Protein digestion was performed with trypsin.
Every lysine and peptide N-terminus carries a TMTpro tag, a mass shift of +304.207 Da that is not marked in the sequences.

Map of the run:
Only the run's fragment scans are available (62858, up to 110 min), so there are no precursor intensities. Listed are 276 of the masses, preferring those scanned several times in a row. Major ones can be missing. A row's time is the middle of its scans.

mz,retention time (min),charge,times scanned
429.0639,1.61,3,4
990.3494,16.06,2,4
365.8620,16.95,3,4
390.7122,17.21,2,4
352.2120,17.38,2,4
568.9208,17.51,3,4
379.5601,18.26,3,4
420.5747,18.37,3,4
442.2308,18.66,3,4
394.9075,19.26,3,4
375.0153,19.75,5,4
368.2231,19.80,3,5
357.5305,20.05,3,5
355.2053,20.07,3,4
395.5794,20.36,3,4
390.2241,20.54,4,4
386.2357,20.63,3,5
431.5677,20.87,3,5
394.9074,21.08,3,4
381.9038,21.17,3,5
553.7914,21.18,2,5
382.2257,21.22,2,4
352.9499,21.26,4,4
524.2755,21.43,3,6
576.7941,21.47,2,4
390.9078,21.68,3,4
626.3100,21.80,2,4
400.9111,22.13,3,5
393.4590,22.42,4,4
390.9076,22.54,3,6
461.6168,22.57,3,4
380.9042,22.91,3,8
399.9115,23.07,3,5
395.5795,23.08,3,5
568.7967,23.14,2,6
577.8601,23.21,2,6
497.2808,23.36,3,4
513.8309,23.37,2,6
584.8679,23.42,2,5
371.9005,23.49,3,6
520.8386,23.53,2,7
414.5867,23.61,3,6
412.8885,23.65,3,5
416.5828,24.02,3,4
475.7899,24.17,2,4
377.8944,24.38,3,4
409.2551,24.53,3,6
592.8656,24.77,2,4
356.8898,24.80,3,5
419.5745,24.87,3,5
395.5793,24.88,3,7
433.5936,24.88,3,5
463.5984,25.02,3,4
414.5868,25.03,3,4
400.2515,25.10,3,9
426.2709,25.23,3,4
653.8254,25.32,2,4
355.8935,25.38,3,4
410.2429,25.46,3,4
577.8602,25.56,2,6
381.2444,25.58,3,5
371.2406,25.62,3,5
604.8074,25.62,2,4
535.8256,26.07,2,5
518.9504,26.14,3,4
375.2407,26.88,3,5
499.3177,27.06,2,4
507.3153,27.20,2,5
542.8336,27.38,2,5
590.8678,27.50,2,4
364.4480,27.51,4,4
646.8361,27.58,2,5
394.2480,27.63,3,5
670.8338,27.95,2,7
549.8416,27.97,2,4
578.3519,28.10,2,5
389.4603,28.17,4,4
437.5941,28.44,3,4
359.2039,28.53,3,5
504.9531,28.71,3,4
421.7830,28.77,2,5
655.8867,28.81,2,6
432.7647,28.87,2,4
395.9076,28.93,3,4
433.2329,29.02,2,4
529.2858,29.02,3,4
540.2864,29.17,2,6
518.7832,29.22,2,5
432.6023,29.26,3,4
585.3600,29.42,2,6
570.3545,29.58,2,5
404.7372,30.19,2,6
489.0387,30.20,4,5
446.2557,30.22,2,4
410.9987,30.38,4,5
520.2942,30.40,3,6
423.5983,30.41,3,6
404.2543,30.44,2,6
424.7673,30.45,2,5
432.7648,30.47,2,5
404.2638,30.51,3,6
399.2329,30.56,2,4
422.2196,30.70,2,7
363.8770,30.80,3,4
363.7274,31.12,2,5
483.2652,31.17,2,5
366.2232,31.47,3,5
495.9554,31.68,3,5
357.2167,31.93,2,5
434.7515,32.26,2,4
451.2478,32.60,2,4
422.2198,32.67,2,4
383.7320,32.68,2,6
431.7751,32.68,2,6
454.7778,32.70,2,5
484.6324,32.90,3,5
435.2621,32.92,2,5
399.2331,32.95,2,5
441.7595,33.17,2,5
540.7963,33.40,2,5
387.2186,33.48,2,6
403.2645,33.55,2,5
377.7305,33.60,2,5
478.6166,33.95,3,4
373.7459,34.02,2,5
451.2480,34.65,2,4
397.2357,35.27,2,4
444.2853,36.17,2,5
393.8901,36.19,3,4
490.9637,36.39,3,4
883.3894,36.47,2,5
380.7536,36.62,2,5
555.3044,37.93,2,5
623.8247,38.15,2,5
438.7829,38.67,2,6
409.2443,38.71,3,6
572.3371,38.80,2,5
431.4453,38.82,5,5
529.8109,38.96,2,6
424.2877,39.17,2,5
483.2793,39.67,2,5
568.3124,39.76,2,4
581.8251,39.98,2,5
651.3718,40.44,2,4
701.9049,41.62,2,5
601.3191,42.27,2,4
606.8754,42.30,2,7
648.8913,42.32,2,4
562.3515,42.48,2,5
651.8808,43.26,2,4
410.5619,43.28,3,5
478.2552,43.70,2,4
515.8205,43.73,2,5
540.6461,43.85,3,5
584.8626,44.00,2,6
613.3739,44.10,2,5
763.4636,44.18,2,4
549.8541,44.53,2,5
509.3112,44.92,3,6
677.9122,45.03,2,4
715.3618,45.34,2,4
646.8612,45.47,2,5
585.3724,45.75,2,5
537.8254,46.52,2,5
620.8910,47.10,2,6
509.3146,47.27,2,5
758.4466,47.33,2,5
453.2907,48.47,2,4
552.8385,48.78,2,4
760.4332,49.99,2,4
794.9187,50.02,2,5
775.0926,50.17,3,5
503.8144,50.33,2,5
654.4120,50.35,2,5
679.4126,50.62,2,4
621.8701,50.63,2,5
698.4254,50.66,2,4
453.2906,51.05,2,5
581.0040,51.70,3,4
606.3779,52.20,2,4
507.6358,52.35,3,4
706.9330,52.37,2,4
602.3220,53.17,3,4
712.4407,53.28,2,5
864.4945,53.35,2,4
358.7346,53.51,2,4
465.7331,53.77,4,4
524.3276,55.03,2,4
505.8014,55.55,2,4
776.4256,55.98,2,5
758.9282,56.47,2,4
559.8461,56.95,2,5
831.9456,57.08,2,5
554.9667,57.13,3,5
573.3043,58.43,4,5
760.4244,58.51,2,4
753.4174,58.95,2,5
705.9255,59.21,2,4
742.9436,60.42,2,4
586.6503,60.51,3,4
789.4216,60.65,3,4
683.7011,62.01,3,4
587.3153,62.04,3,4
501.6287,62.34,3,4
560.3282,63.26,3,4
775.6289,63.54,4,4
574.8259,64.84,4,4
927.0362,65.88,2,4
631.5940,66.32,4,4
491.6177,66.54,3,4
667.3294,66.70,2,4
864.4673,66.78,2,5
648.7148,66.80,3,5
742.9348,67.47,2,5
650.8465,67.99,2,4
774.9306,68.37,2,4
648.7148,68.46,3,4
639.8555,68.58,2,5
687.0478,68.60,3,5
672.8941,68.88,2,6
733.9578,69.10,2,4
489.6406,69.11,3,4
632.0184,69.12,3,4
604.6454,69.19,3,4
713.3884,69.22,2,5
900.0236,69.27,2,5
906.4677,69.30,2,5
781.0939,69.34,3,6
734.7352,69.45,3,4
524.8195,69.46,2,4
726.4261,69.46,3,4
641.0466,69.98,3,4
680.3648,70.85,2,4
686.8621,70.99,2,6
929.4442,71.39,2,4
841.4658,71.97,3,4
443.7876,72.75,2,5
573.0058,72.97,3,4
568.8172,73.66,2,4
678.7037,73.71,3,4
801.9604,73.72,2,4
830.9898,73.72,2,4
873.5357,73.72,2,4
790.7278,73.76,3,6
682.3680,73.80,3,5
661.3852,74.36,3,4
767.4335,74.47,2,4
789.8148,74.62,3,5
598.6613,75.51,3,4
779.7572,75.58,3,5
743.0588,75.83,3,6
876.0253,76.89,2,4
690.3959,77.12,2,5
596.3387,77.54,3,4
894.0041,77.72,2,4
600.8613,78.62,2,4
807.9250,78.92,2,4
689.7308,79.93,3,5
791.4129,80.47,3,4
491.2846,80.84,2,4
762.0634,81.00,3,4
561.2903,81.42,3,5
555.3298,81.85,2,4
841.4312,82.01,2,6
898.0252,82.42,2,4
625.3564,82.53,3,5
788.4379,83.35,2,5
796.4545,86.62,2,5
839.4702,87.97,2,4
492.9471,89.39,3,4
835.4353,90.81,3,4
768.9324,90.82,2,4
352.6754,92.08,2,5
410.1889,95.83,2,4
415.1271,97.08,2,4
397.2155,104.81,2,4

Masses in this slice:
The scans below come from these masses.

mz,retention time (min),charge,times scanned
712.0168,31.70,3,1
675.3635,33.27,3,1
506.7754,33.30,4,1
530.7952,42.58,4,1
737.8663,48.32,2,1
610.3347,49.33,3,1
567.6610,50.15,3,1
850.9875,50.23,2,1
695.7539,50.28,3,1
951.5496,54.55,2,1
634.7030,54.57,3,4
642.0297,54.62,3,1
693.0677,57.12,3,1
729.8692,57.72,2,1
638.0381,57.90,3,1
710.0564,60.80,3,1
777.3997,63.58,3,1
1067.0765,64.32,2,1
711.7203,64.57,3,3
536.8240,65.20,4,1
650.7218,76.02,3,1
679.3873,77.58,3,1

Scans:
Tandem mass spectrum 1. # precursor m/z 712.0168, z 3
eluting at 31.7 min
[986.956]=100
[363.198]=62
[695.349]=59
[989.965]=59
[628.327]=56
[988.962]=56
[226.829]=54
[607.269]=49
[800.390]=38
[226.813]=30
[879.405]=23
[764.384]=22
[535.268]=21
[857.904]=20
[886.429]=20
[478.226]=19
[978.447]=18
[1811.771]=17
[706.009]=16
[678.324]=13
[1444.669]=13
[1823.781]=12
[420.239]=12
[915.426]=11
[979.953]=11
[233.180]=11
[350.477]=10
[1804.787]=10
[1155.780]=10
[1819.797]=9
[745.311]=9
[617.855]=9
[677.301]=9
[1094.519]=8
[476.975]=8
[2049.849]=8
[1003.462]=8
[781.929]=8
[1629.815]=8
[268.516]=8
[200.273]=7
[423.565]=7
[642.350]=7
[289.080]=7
First choice: DDATGN[+0.9840]KTDEDSTR (prob. 98%)
Peak assignments: 363.198: y3, 478.226: y4, 607.269: y5, 628.327: y8^2+, 800.390: y12^2+, 857.904: y13^2+, 420.239: b1, 535.268: b2, 764.384: b5, 879.405: b6, 886.429: b11^2+, 706.009: precursor-H2O^3+

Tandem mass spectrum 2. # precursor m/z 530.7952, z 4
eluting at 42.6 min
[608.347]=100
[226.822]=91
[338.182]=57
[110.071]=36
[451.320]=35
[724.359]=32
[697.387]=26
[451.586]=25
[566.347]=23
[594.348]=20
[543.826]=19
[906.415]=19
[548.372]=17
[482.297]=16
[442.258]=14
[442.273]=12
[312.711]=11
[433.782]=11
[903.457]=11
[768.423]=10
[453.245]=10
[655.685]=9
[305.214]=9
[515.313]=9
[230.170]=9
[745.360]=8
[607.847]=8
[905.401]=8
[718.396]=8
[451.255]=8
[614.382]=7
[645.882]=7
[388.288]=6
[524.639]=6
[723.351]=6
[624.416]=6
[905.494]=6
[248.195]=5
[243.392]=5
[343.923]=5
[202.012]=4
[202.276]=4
First choice: EKYGEHAMDK (prob. 99%)
Peak assignments: 451.320: y1, 566.347: y2, 697.387: y3, 768.423: y4, 453.245: y5^2+, 433.782: b2^2+, 515.313: b3^2+, 543.826: b4^2+, 608.347: b5^2+, 451.586: b6^3+, 110.071: immonium H, 305.214: cleaved tag

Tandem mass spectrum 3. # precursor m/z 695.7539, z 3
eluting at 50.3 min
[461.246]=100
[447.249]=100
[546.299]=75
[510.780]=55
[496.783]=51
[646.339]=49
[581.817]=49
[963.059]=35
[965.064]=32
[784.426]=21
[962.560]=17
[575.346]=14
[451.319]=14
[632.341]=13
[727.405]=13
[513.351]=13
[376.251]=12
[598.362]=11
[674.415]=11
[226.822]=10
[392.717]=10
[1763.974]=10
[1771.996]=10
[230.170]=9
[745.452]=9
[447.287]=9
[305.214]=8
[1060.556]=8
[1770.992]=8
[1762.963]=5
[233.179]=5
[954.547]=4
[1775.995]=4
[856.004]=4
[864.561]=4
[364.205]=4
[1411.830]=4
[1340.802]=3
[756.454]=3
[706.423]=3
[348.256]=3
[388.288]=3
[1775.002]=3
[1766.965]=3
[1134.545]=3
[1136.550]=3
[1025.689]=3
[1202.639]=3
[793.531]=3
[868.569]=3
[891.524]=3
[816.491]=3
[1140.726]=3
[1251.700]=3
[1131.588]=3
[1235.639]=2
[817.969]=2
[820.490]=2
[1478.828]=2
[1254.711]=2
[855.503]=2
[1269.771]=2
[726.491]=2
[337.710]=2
First choice: AAQVAAEDAAKK (prob. 90%)
Peak assignments: 451.319: y1, 1025.689: y4, 513.351: y4^2+, 1140.726: y5, 1269.771: y6, 1340.802: y7, 1411.830: y8, 706.423: y8^2+, 855.503: y11^2+, 376.251: b1, 447.287: b2, 575.346: b3, 674.415: b4, 745.452: b5, 816.491: b6, 1060.556: b8, 1131.588: b9, 1202.639: b10, 817.969: b11^2+, 348.256: a1, 305.214: cleaved tag, 856.004: y11^2+ isotope

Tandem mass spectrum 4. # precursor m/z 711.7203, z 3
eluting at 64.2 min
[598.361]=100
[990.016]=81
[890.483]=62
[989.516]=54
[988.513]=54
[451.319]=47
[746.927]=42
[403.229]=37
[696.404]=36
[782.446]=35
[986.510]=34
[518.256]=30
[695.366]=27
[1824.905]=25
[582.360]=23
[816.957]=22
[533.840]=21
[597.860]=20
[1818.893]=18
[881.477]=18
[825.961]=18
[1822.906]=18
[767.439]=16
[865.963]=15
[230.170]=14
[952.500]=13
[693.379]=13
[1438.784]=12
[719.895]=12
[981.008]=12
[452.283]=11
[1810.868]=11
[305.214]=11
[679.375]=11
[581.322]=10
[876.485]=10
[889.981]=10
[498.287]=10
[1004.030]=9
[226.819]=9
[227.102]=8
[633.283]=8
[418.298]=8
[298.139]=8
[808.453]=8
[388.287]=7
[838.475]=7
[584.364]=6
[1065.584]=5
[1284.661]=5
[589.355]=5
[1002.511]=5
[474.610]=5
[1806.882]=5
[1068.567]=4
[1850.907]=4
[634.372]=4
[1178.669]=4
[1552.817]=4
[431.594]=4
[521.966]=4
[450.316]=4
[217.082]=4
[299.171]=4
First choice: FENPYLKDDVER (prob. 99%)
Peak assignments: 403.229: y3, 518.256: y4, 633.283: y5, 1065.584: y6, 1178.669: y7, 1438.784: y9, 719.895: y9^2+, 1552.817: y10, 452.283: b1, 581.322: b2, 695.366: b3, 1068.567: b6, 808.453: b8^2+, 865.963: b9^2+, 305.214: cleaved tag

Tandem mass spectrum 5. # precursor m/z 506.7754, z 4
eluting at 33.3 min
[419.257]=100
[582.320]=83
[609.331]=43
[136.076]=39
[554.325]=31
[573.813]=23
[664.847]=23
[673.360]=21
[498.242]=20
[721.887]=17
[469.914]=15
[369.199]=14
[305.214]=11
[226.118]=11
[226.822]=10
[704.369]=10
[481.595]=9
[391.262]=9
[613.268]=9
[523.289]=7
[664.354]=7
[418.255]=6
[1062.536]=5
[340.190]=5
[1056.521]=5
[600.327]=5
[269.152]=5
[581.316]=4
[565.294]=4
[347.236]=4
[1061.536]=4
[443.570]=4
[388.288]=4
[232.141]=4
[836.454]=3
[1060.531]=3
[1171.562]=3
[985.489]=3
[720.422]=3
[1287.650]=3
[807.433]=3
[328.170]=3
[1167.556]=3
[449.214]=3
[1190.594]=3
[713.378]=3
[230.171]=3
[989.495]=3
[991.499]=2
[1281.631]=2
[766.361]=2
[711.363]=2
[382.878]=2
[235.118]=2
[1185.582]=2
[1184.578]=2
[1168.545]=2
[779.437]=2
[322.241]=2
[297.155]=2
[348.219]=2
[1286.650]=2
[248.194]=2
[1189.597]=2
First choice: NYPQATKDEHGR (prob. 99%)
Peak assignments: 232.141: y2, 369.199: y3, 498.242: y4, 613.268: y5, 523.289: y6^2+, 573.813: y7^2+, 382.878: y7^3+, 609.331: y8^2+, 673.360: y9^2+, 721.887: y10^2+, 481.595: y10^3+, 419.257: b1, 582.320: b2, 807.433: b4, 600.327: y8-H2O^2+, 664.354: y9-H2O^2+, 664.847: y9-NH3^2+, 713.378: y10-NH3^2+, 565.294: b2-NH3, 391.262: a1, 554.325: a2, 779.437: a4, 226.118: int. PQ, 297.155: int. PQA, 720.422: int. ATKD, 136.076: immonium Y, 305.214: cleaved tag

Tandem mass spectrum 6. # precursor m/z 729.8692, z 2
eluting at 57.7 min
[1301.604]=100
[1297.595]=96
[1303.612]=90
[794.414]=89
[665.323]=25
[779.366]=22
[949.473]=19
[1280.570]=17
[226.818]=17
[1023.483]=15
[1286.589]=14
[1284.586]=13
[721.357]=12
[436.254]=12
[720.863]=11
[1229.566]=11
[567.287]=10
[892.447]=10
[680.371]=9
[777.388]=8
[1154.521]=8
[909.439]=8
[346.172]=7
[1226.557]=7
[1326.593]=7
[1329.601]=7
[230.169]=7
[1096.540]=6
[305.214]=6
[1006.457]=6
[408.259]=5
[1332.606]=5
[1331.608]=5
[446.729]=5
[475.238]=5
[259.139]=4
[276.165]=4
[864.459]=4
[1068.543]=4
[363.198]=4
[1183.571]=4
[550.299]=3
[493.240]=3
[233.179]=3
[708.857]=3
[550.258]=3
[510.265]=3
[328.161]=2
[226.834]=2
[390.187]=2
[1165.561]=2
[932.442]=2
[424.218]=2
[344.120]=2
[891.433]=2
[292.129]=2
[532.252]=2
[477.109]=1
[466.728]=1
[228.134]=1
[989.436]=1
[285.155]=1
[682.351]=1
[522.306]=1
First choice: MNDNLGFSTR (prob. 99%)
Peak assignments: 276.165: y2, 363.198: y3, 510.265: y4, 567.287: y5, 680.371: y6, 794.414: y7, 909.439: y8, 1023.483: y9, 436.254: b1, 550.299: b2, 665.323: b3, 779.366: b4, 892.447: b5, 949.473: b6, 1096.540: b7, 1183.571: b8, 259.139: y2-NH3, 346.172: y3-NH3, 493.240: y4-NH3, 550.258: y5-NH3, 777.388: y7-NH3, 891.433: y8-H2O, 1006.457: y9-NH3, 932.442: b6-NH3, 1165.561: b8-H2O, 408.259: a1, 522.306: a2, 864.459: a5, 1068.543: a7, 720.863: precursor-H2O^2+, 721.357: precursor-NH3^2+, 228.134: int. NL, 285.155: int. NLG, 292.129: int. GFS, 344.120: int. NDN, 305.214: cleaved tag

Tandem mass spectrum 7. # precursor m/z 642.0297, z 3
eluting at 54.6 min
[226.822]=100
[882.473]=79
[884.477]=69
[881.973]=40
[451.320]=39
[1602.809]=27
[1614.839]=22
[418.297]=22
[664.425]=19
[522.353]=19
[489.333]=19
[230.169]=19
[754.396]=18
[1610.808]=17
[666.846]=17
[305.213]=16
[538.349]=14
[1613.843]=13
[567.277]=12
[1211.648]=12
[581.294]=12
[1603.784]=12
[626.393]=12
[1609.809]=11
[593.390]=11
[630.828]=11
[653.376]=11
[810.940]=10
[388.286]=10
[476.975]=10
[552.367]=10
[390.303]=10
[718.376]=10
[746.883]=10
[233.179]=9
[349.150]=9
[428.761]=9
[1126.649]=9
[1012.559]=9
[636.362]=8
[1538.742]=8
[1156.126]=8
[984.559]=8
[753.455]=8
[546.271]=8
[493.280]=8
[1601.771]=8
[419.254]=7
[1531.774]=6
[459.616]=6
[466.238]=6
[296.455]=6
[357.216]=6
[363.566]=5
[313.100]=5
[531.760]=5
First choice: LAHSPEEAVAAAK with a sodium ion in place of a proton (+21.982 Da); the site is not settled (prob. 90%)
Peak assignments: 451.320: y1, 522.353: y2, 593.390: y3, 664.425: y4, 493.280: y7^2+, 1211.648: y9, 718.376: y11^2+, 418.297: b1, 489.333: b2, 626.393: b3, 357.216: b4^2+, 581.294: b8^2+, 630.828: b9^2+, 390.303: a1, 636.362: precursor-NH3^3+, 305.213: cleaved tag

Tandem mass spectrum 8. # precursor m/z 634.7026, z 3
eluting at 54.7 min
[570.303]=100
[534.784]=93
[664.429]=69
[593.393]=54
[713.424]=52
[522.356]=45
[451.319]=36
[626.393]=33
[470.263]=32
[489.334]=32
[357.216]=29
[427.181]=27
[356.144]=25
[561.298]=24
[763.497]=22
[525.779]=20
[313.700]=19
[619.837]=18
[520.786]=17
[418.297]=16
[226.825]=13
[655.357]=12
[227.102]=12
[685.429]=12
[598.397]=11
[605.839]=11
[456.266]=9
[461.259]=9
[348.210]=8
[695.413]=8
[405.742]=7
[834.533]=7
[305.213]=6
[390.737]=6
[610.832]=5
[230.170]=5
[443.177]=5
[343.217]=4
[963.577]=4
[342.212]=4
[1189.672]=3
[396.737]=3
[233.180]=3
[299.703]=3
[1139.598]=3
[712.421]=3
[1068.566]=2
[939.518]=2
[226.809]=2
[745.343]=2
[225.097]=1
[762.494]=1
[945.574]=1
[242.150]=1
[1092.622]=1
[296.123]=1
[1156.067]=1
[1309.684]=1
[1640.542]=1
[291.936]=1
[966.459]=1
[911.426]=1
Relative to scan 7, the neutral mass is about 21.98 Da lighter. The peaks in common include scan 7's b1, b2, b3, b4^2+, y1, y2, y3 and y4. Shifted by that mass, divided by the ion's charge: that scan's b8^2+ to 570.303, b9^2+ to 619.837, y9 to 1189.672.
First choice: LAHSPEEAVAAAK (prob. 99%)
Peak assignments: 451.319: y1, 522.356: y2, 593.393: y3, 664.429: y4, 763.497: y5, 834.533: y6, 963.577: y7, 1092.622: y8, 1189.672: y9, 418.297: b1, 489.334: b2, 626.393: b3, 313.700: b3^2+, 713.424: b4, 357.216: b4^2+, 405.742: b5^2+, 939.518: b6, 470.263: b6^2+, 1068.566: b7, 534.784: b7^2+, 1139.598: b8, 570.303: b8^2+, 619.837: b9^2+, 655.357: b10^2+, 945.574: y7-H2O, 695.413: b4-H2O, 348.210: b4-H2O^2+, 396.737: b5-H2O^2+, 461.259: b6-H2O^2+, 525.779: b7-H2O^2+, 561.298: b8-H2O^2+, 610.832: b9-H2O^2+, 598.397: a3, 685.429: a4, 225.097: int. HS, 227.102: int. PE, 242.150: int. AVA, 356.144: int. PEE, 427.181: int. PEEA, 443.177: int. SPEE, 305.213: cleaved tag

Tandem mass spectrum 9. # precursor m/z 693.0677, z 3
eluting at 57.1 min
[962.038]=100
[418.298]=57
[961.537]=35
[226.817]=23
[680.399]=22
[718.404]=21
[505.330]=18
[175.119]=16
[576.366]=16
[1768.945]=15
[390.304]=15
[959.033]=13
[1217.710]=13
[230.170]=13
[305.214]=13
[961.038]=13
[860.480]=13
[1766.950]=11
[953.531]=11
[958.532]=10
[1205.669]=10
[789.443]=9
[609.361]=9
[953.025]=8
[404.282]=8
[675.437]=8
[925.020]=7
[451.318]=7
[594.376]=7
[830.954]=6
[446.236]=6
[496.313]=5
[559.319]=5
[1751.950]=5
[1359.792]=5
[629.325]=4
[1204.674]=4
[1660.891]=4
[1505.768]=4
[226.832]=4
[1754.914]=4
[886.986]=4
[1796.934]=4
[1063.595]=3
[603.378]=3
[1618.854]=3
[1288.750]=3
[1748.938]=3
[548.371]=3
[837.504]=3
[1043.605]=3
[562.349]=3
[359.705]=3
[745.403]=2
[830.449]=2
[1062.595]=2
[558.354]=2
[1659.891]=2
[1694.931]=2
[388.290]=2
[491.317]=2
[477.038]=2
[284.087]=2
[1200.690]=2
First choice: LGQDAAPEKLGVDR (prob. 99%)
Peak assignments: 175.119: y1, 446.236: y4, 559.319: y5, 496.313: y6^2+, 1217.710: y8, 609.361: y8^2+, 1288.750: y9, 1359.792: y10, 680.399: y10^2+, 1659.891: y13, 830.449: y13^2+, 418.298: b1, 603.378: b3, 718.404: b4, 789.443: b5, 860.480: b6, 1200.690: y8-NH3, 390.304: a1, 675.437: int. EKL, 305.214: cleaved tag, 1660.891: y13 isotope

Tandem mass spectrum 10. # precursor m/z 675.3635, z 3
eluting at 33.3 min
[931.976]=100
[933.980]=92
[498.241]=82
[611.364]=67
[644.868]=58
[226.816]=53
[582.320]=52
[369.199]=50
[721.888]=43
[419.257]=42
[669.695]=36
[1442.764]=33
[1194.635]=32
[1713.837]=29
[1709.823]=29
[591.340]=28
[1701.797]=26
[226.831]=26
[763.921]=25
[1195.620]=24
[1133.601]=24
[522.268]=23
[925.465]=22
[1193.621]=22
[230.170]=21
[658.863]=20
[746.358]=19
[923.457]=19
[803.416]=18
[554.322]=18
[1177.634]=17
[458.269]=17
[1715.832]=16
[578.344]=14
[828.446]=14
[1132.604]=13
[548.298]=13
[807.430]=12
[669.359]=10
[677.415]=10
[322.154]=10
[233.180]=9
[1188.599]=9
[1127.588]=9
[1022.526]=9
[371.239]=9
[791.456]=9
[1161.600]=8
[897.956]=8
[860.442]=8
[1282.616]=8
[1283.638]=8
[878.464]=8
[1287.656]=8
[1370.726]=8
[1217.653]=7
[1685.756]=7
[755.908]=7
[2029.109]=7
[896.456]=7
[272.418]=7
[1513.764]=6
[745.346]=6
Same neutral mass as scan 5, at another charge and at about the same time. Shared peaks include scan 5's b1, b2, b4, y3, y4 and y10^2+.
First choice: NYPQATKDEHGR (prob. 99%)
Peak assignments: 369.199: y3, 498.241: y4, 1217.653: y8, 1442.764: y10, 721.888: y10^2+, 803.416: y11^2+, 419.257: b1, 582.320: b2, 807.430: b4, 878.464: b5, 763.921: b8^2+, 828.446: b9^2+, 554.322: a2, 669.359: precursor-H2O^3+, 669.695: precursor-NH3^3+

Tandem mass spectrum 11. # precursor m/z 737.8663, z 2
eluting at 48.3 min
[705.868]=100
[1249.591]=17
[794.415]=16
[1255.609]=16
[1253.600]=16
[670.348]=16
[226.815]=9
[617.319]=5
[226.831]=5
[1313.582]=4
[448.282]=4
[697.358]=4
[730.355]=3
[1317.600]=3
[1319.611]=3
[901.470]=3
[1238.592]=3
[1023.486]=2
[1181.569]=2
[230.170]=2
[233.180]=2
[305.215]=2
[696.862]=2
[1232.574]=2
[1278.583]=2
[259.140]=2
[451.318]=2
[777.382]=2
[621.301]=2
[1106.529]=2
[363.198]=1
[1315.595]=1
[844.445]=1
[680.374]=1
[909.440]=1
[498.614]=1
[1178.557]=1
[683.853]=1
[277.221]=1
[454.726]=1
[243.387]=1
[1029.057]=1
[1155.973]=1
Compared with scan 6, the neutral mass is about 15.99 Da heavier. Recurring here: that scan's y3, y6, y7, y8 and y9.
First choice: M[+15.9949]NDNLGFSTR (prob. 90%)
Peak assignments: 363.198: y3, 680.374: y6, 794.415: y7, 909.440: y8, 1023.486: y9, 259.140: y2-NH3, 777.382: y7-NH3, 617.319: b3-CH4SO, 844.445: b5-CH4SO, 901.470: b6-CH4SO, 1181.569: b8-H2O, 705.868: precursor-CH4SO^2+, 305.215: cleaved tag

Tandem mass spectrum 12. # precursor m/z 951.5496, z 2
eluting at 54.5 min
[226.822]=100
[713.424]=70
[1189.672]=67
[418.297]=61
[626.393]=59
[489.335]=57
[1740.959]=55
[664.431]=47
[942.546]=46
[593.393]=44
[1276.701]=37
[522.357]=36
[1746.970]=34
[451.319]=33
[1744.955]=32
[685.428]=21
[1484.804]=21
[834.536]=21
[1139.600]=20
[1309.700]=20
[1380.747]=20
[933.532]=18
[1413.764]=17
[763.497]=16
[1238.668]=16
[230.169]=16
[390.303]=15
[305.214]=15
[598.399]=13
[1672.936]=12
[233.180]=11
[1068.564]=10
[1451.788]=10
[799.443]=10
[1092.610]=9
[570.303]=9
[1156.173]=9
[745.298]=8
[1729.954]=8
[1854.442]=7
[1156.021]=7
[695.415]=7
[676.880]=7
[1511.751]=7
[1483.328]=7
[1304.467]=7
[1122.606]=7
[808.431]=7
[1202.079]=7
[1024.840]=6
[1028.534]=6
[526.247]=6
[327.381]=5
Same neutral mass as scan 8, at another charge and at about the same time. The peaks in common include scan 8's y1, y2, y3, y4, y5, y6, y8 and y9.
First choice: LAHSPEEAVAAAK (prob. 99%)
Peak assignments: 451.319: y1, 522.357: y2, 593.393: y3, 664.431: y4, 763.497: y5, 834.536: y6, 1092.610: y8, 1189.672: y9, 1276.701: y10, 1413.764: y11, 1484.804: y12, 418.297: b1, 489.335: b2, 626.393: b3, 713.424: b4, 1068.564: b7, 1139.600: b8, 570.303: b8^2+, 1238.668: b9, 1309.700: b10, 1380.747: b11, 1451.788: b12, 695.415: b4-H2O, 390.303: a1, 598.399: a3, 685.428: a4, 942.546: precursor-H2O^2+, 526.247: int. PEEAV, 305.214: cleaved tag

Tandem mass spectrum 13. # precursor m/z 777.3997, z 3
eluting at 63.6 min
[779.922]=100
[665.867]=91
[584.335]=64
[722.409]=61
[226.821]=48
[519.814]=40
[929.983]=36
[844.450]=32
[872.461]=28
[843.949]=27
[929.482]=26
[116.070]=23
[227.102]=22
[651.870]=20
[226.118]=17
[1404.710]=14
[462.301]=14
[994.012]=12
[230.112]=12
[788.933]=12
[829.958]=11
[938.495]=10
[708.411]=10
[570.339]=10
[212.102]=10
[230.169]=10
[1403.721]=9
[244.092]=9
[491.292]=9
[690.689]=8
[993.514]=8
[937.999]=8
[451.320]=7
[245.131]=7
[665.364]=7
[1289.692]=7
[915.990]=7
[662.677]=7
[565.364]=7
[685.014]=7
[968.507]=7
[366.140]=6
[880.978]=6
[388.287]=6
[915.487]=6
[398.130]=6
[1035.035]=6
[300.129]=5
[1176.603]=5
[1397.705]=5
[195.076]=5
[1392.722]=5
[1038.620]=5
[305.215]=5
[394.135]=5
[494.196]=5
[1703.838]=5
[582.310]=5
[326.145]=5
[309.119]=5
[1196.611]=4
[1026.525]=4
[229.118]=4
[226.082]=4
First choice: WKDEYLDQGNQTQP (prob. 99%)
Peak assignments: 116.070: y1, 491.292: b1, 462.301: b2^2+, 1038.620: b3, 519.814: b3^2+, 584.335: b4^2+, 665.867: b5^2+, 722.409: b6^2+, 779.922: b7^2+, 843.949: b8^2+, 872.461: b9^2+, 929.482: b10^2+, 993.514: b11^2+, 226.118: y2-H2O, 227.102: y2-NH3, 1035.035: b12-H2O^2+, 212.102: int. QT-H2O, 229.118: int. LD, 230.112: int. QT, 244.092: int. DQ, 300.129: int. QGN, 305.215: cleaved tag, 844.450: b8^2+ isotope, 929.983: b10^2+ isotope, 994.012: b11^2+ isotope

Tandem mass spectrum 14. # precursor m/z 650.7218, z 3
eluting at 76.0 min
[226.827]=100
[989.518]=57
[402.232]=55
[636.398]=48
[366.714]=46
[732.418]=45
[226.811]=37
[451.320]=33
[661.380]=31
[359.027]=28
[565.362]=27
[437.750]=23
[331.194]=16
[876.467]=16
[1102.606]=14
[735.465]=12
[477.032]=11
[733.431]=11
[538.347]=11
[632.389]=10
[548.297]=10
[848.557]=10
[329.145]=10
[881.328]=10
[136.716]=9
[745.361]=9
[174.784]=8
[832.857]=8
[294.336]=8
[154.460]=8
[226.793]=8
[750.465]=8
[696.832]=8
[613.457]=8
First choice: DQLAAADIIVANK (prob. 99%)
Peak assignments: 451.320: y1, 565.362: y2, 636.398: y3, 735.465: y4, 848.557: y5, 548.297: b2, 661.380: b3, 732.418: b4, 989.518: b7, 1102.606: b8, 329.145: int. AAAD

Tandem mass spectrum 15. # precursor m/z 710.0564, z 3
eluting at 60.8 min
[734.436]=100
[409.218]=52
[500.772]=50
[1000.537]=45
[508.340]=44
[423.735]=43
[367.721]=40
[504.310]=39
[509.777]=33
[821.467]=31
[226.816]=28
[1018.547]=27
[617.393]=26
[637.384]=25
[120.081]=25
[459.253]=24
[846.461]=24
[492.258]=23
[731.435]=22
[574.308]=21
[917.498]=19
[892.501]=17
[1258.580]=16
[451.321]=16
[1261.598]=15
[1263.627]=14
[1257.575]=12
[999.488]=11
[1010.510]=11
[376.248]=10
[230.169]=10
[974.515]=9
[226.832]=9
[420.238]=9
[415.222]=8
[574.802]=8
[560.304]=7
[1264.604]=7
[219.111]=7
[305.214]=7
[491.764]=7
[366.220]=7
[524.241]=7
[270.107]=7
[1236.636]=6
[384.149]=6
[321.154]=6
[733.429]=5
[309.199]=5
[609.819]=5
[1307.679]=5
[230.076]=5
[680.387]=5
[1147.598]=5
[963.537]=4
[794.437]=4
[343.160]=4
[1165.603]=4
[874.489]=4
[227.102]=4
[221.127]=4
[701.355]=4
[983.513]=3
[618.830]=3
First choice: AQLNDATFAASPEGK (prob. 99%)
Peak assignments: 451.321: y1, 508.340: y2, 637.384: y3, 734.436: y4, 367.721: y4^2+, 821.467: y5, 892.501: y6, 963.537: y7, 376.248: b1, 504.310: b2, 617.393: b3, 731.435: b4, 846.461: b5, 917.498: b6, 1018.547: b7, 1307.679: b10, 874.489: y6-H2O, 1000.537: b7-H2O, 1147.598: b8-H2O, 219.111: int. FA, 227.102: int. PE, 230.076: int. ND, 343.160: int. LND, 120.081: immonium F, 305.214: cleaved tag

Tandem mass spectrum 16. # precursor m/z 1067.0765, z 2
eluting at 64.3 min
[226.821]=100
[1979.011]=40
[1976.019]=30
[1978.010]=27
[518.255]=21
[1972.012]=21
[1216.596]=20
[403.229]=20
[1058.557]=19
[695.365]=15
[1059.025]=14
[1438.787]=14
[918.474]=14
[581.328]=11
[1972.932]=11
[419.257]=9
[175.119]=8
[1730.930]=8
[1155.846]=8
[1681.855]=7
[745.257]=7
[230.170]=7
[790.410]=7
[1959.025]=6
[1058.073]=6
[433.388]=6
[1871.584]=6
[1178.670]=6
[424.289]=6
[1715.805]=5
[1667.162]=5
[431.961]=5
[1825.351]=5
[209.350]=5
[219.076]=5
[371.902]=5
The same neutral mass as scan 4, in a different charge state and at about the same time. Recurring here: scan 4's b2, b3, y3, y4, y7 and y9.
First choice: FENPYLKDDVER (prob. 99%)
Peak assignments: 175.119: y1, 403.229: y3, 518.255: y4, 1178.670: y7, 1438.787: y9, 1681.855: y11, 581.328: b2, 695.365: b3, 1730.930: b9, 1959.025: b11, 424.289: a1, 1058.073: precursor-H2O^2+, 1058.557: precursor-NH3^2+

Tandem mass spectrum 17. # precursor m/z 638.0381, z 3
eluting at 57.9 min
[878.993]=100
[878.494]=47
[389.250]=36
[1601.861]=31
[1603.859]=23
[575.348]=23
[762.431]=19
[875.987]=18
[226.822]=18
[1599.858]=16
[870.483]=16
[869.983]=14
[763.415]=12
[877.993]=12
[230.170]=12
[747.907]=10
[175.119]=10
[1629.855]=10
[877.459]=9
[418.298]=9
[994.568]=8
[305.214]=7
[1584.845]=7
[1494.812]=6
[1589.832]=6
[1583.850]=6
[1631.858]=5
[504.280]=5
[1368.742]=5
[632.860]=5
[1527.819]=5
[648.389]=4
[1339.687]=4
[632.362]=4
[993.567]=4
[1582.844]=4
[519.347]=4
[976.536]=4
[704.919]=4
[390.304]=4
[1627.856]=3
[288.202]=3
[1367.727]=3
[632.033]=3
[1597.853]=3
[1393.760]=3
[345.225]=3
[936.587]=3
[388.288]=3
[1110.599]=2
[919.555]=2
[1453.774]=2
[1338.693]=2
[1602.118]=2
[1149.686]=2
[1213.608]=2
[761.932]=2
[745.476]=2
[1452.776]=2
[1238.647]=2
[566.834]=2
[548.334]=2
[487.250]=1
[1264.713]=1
First choice: LTEDNVKDTLR (prob. 99%)
Peak assignments: 175.119: y1, 288.202: y2, 389.250: y3, 504.280: y4, 936.587: y5, 1149.686: y7, 575.348: y7^2+, 1264.713: y8, 632.860: y8^2+, 1393.760: y9, 1494.812: y10, 747.907: y10^2+, 418.298: b1, 519.347: b2, 648.389: b3, 763.415: b4, 877.459: b5, 976.536: b6, 704.919: b7^2+, 762.431: b8^2+, 487.250: y4-NH3, 919.555: y5-NH3, 566.834: y7-NH3^2+, 390.304: a1, 632.033: precursor-H2O^3+, 632.362: precursor-NH3^3+, 305.214: cleaved tag

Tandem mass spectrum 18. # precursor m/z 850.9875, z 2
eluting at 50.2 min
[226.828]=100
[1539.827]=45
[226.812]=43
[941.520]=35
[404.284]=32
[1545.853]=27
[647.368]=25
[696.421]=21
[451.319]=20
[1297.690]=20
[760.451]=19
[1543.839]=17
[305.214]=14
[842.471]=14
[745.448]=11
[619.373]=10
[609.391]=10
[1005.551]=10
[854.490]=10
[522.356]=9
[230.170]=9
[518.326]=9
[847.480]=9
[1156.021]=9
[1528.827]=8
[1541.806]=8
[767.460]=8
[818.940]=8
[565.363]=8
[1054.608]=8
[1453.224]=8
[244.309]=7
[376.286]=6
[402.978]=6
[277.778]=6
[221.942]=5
First choice: VNEISSASSAK (prob. 99%)
Peak assignments: 451.319: y1, 522.356: y2, 609.391: y3, 696.421: y4, 767.460: y5, 854.490: y6, 941.520: y7, 1054.608: y8, 1297.690: y10, 404.284: b1, 518.326: b2, 647.368: b3, 760.451: b4, 847.480: b5, 1005.551: b7, 376.286: a1, 619.373: a3, 842.471: precursor-NH3^2+, 305.214: cleaved tag

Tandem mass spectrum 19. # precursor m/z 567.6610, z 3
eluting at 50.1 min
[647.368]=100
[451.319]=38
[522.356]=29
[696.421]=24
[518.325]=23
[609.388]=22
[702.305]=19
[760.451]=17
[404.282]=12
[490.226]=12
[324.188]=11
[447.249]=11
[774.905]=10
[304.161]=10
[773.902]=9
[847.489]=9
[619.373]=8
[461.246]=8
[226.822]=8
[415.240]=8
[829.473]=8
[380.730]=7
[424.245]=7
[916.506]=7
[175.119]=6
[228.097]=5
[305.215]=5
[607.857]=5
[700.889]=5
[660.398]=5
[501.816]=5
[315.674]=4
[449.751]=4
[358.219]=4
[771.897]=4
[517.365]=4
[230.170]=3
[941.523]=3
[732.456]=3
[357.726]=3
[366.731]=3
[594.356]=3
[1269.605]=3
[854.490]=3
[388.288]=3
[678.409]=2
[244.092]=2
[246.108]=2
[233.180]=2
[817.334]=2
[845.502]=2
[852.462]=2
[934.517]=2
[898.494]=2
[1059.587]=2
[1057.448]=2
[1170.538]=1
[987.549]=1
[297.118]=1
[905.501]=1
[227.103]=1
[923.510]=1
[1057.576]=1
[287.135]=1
Same neutral mass as scan 18, at another charge and at about the same time. Shared peaks include that scan's b4, b5, y1, y2, y3, y4, y6 and y7.
First choice: VNEISSASSAK (prob. 99%)
Peak assignments: 451.319: y1, 522.356: y2, 609.388: y3, 696.421: y4, 854.490: y6, 941.523: y7, 404.282: b1, 518.325: b2, 647.368: b3, 760.451: b4, 847.489: b5, 934.517: b6, 678.409: y4-H2O, 923.510: y7-H2O, 829.473: b5-H2O, 916.506: b6-H2O, 987.549: b7-H2O, 619.373: a3, 732.456: a4, 228.097: int. SSA-H2O, 244.092: int. NE, 246.108: int. SSA, 305.215: cleaved tag

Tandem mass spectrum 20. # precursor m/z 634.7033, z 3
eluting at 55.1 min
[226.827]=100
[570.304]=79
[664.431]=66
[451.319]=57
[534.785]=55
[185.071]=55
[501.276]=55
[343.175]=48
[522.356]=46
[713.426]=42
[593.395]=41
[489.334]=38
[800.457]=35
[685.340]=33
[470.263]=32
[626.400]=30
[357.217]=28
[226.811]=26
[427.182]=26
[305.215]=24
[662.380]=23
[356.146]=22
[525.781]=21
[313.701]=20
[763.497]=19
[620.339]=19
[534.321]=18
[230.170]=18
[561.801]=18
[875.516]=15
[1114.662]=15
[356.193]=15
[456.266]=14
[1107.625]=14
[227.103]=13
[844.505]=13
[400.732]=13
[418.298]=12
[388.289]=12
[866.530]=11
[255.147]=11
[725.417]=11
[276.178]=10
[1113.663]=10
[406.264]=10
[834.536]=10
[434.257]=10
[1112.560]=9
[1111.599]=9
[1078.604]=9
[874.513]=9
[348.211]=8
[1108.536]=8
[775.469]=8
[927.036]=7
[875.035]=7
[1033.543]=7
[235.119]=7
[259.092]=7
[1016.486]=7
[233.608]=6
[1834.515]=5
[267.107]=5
Same precursor as scan 8 and at about the same time. The peaks in common include scan 8's b7^2+, b8^2+, y1, y2, y3, y4, y5 and y6.
First choice: LAHSPEEAVAAAK (prob. 99%)
Peak assignments: 451.319: y1, 522.356: y2, 593.395: y3, 664.431: y4, 763.497: y5, 834.536: y6, 418.298: b1, 489.334: b2, 626.400: b3, 313.701: b3^2+, 713.426: b4, 357.217: b4^2+, 470.263: b6^2+, 534.785: b7^2+, 570.304: b8^2+, 348.211: b4-H2O^2+, 525.781: b7-H2O^2+, 227.103: int. PE, 259.092: int. EE, 356.146: int. PEE, 427.182: int. PEEA, 305.215: cleaved tag

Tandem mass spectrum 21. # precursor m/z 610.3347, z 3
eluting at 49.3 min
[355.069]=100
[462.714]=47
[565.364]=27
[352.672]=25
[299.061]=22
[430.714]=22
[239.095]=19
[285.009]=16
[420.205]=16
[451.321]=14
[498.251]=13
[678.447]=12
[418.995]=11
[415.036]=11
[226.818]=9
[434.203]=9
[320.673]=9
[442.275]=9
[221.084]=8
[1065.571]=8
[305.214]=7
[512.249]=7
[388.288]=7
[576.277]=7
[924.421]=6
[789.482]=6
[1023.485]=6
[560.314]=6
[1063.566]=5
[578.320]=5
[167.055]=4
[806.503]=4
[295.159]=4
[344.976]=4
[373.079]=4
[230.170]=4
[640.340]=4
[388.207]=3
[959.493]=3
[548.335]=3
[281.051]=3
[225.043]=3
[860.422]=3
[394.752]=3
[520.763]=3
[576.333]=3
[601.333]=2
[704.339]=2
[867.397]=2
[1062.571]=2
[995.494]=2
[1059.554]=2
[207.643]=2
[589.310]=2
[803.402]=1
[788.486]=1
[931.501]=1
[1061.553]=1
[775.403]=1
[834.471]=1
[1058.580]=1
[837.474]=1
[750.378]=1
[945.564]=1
First choice: HM[+15.9949]DYGVQINK (prob. 99%)
Peak assignments: 451.321: y1, 565.364: y2, 678.447: y3, 806.503: y4, 442.275: b1, 589.310: b2, 295.159: b2^2+, 704.339: b3, 352.672: b3^2+, 867.397: b4, 434.203: b4^2+, 924.421: b5, 462.714: b5^2+, 1023.485: b6, 512.249: b6^2+, 576.277: b7^2+, 548.335: y2-NH3, 789.482: y4-NH3, 945.564: y6-NH3, 640.340: b3-CH4SO, 803.402: b4-CH4SO, 860.422: b5-CH4SO, 959.493: b6-CH4SO, 995.494: a6, 305.214: cleaved tag

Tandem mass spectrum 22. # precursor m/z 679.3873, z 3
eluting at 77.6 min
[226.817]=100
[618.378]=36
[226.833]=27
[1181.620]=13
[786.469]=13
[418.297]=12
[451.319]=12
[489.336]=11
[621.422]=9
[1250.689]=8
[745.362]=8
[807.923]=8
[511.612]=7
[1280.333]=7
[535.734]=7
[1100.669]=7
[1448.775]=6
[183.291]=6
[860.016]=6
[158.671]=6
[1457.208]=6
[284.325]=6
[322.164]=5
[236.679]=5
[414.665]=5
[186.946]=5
First choice: unknown

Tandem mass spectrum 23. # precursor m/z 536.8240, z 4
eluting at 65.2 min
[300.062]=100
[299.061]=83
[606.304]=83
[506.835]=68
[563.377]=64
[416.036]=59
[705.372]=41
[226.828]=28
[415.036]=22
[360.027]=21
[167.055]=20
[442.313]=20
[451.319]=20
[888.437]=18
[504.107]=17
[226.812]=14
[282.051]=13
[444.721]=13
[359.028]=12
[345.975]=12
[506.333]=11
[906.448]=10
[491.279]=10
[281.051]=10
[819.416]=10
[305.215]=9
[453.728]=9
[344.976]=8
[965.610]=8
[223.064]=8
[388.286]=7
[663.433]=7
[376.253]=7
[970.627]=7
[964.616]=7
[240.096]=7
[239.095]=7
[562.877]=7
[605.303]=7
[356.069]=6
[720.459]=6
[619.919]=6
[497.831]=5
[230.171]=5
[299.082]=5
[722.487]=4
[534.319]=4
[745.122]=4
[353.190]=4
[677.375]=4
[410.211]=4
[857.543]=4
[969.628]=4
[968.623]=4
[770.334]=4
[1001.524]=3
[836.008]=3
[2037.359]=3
First choice: ADDVNSLIEKK (prob. 99%)
Peak assignments: 451.319: y1, 442.313: y2^2+, 506.835: y3^2+, 563.377: y4^2+, 619.919: y5^2+, 663.433: y6^2+, 720.459: y7^2+, 376.253: b1, 491.279: b2, 606.304: b3, 705.372: b4, 819.416: b5, 906.448: b6, 497.831: y3-H2O^2+, 888.437: b6-H2O, 1001.524: b7-H2O, 677.375: a4, 305.215: cleaved tag

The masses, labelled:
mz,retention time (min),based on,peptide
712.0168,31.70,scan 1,DDATGN[+0.9840]KTDEDSTR
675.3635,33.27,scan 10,NYPQATKDEHGR
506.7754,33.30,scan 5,NYPQATKDEHGR
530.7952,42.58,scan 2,EKYGEHAMDK
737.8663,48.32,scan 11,M[+15.9949]NDNLGFSTR
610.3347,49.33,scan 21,HM[+15.9949]DYGVQINK
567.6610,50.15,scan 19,VNEISSASSAK
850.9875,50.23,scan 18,VNEISSASSAK
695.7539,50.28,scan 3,AAQVAAEDAAKK
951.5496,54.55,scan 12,LAHSPEEAVAAAK
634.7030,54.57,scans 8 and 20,LAHSPEEAVAAAK
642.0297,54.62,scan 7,LAHSPEEAVAAAK with a sodium ion in place of a proton (+21.982 Da) (unlocalised)
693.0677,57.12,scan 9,LGQDAAPEKLGVDR
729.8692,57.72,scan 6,MNDNLGFSTR
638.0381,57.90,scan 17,LTEDNVKDTLR
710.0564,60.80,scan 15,AQLNDATFAASPEGK
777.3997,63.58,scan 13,WKDEYLDQGNQTQP
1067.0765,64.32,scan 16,FENPYLKDDVER
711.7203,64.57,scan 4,FENPYLKDDVER
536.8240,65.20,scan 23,ADDVNSLIEKK
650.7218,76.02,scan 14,DQLAAADIIVANK
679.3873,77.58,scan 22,unknown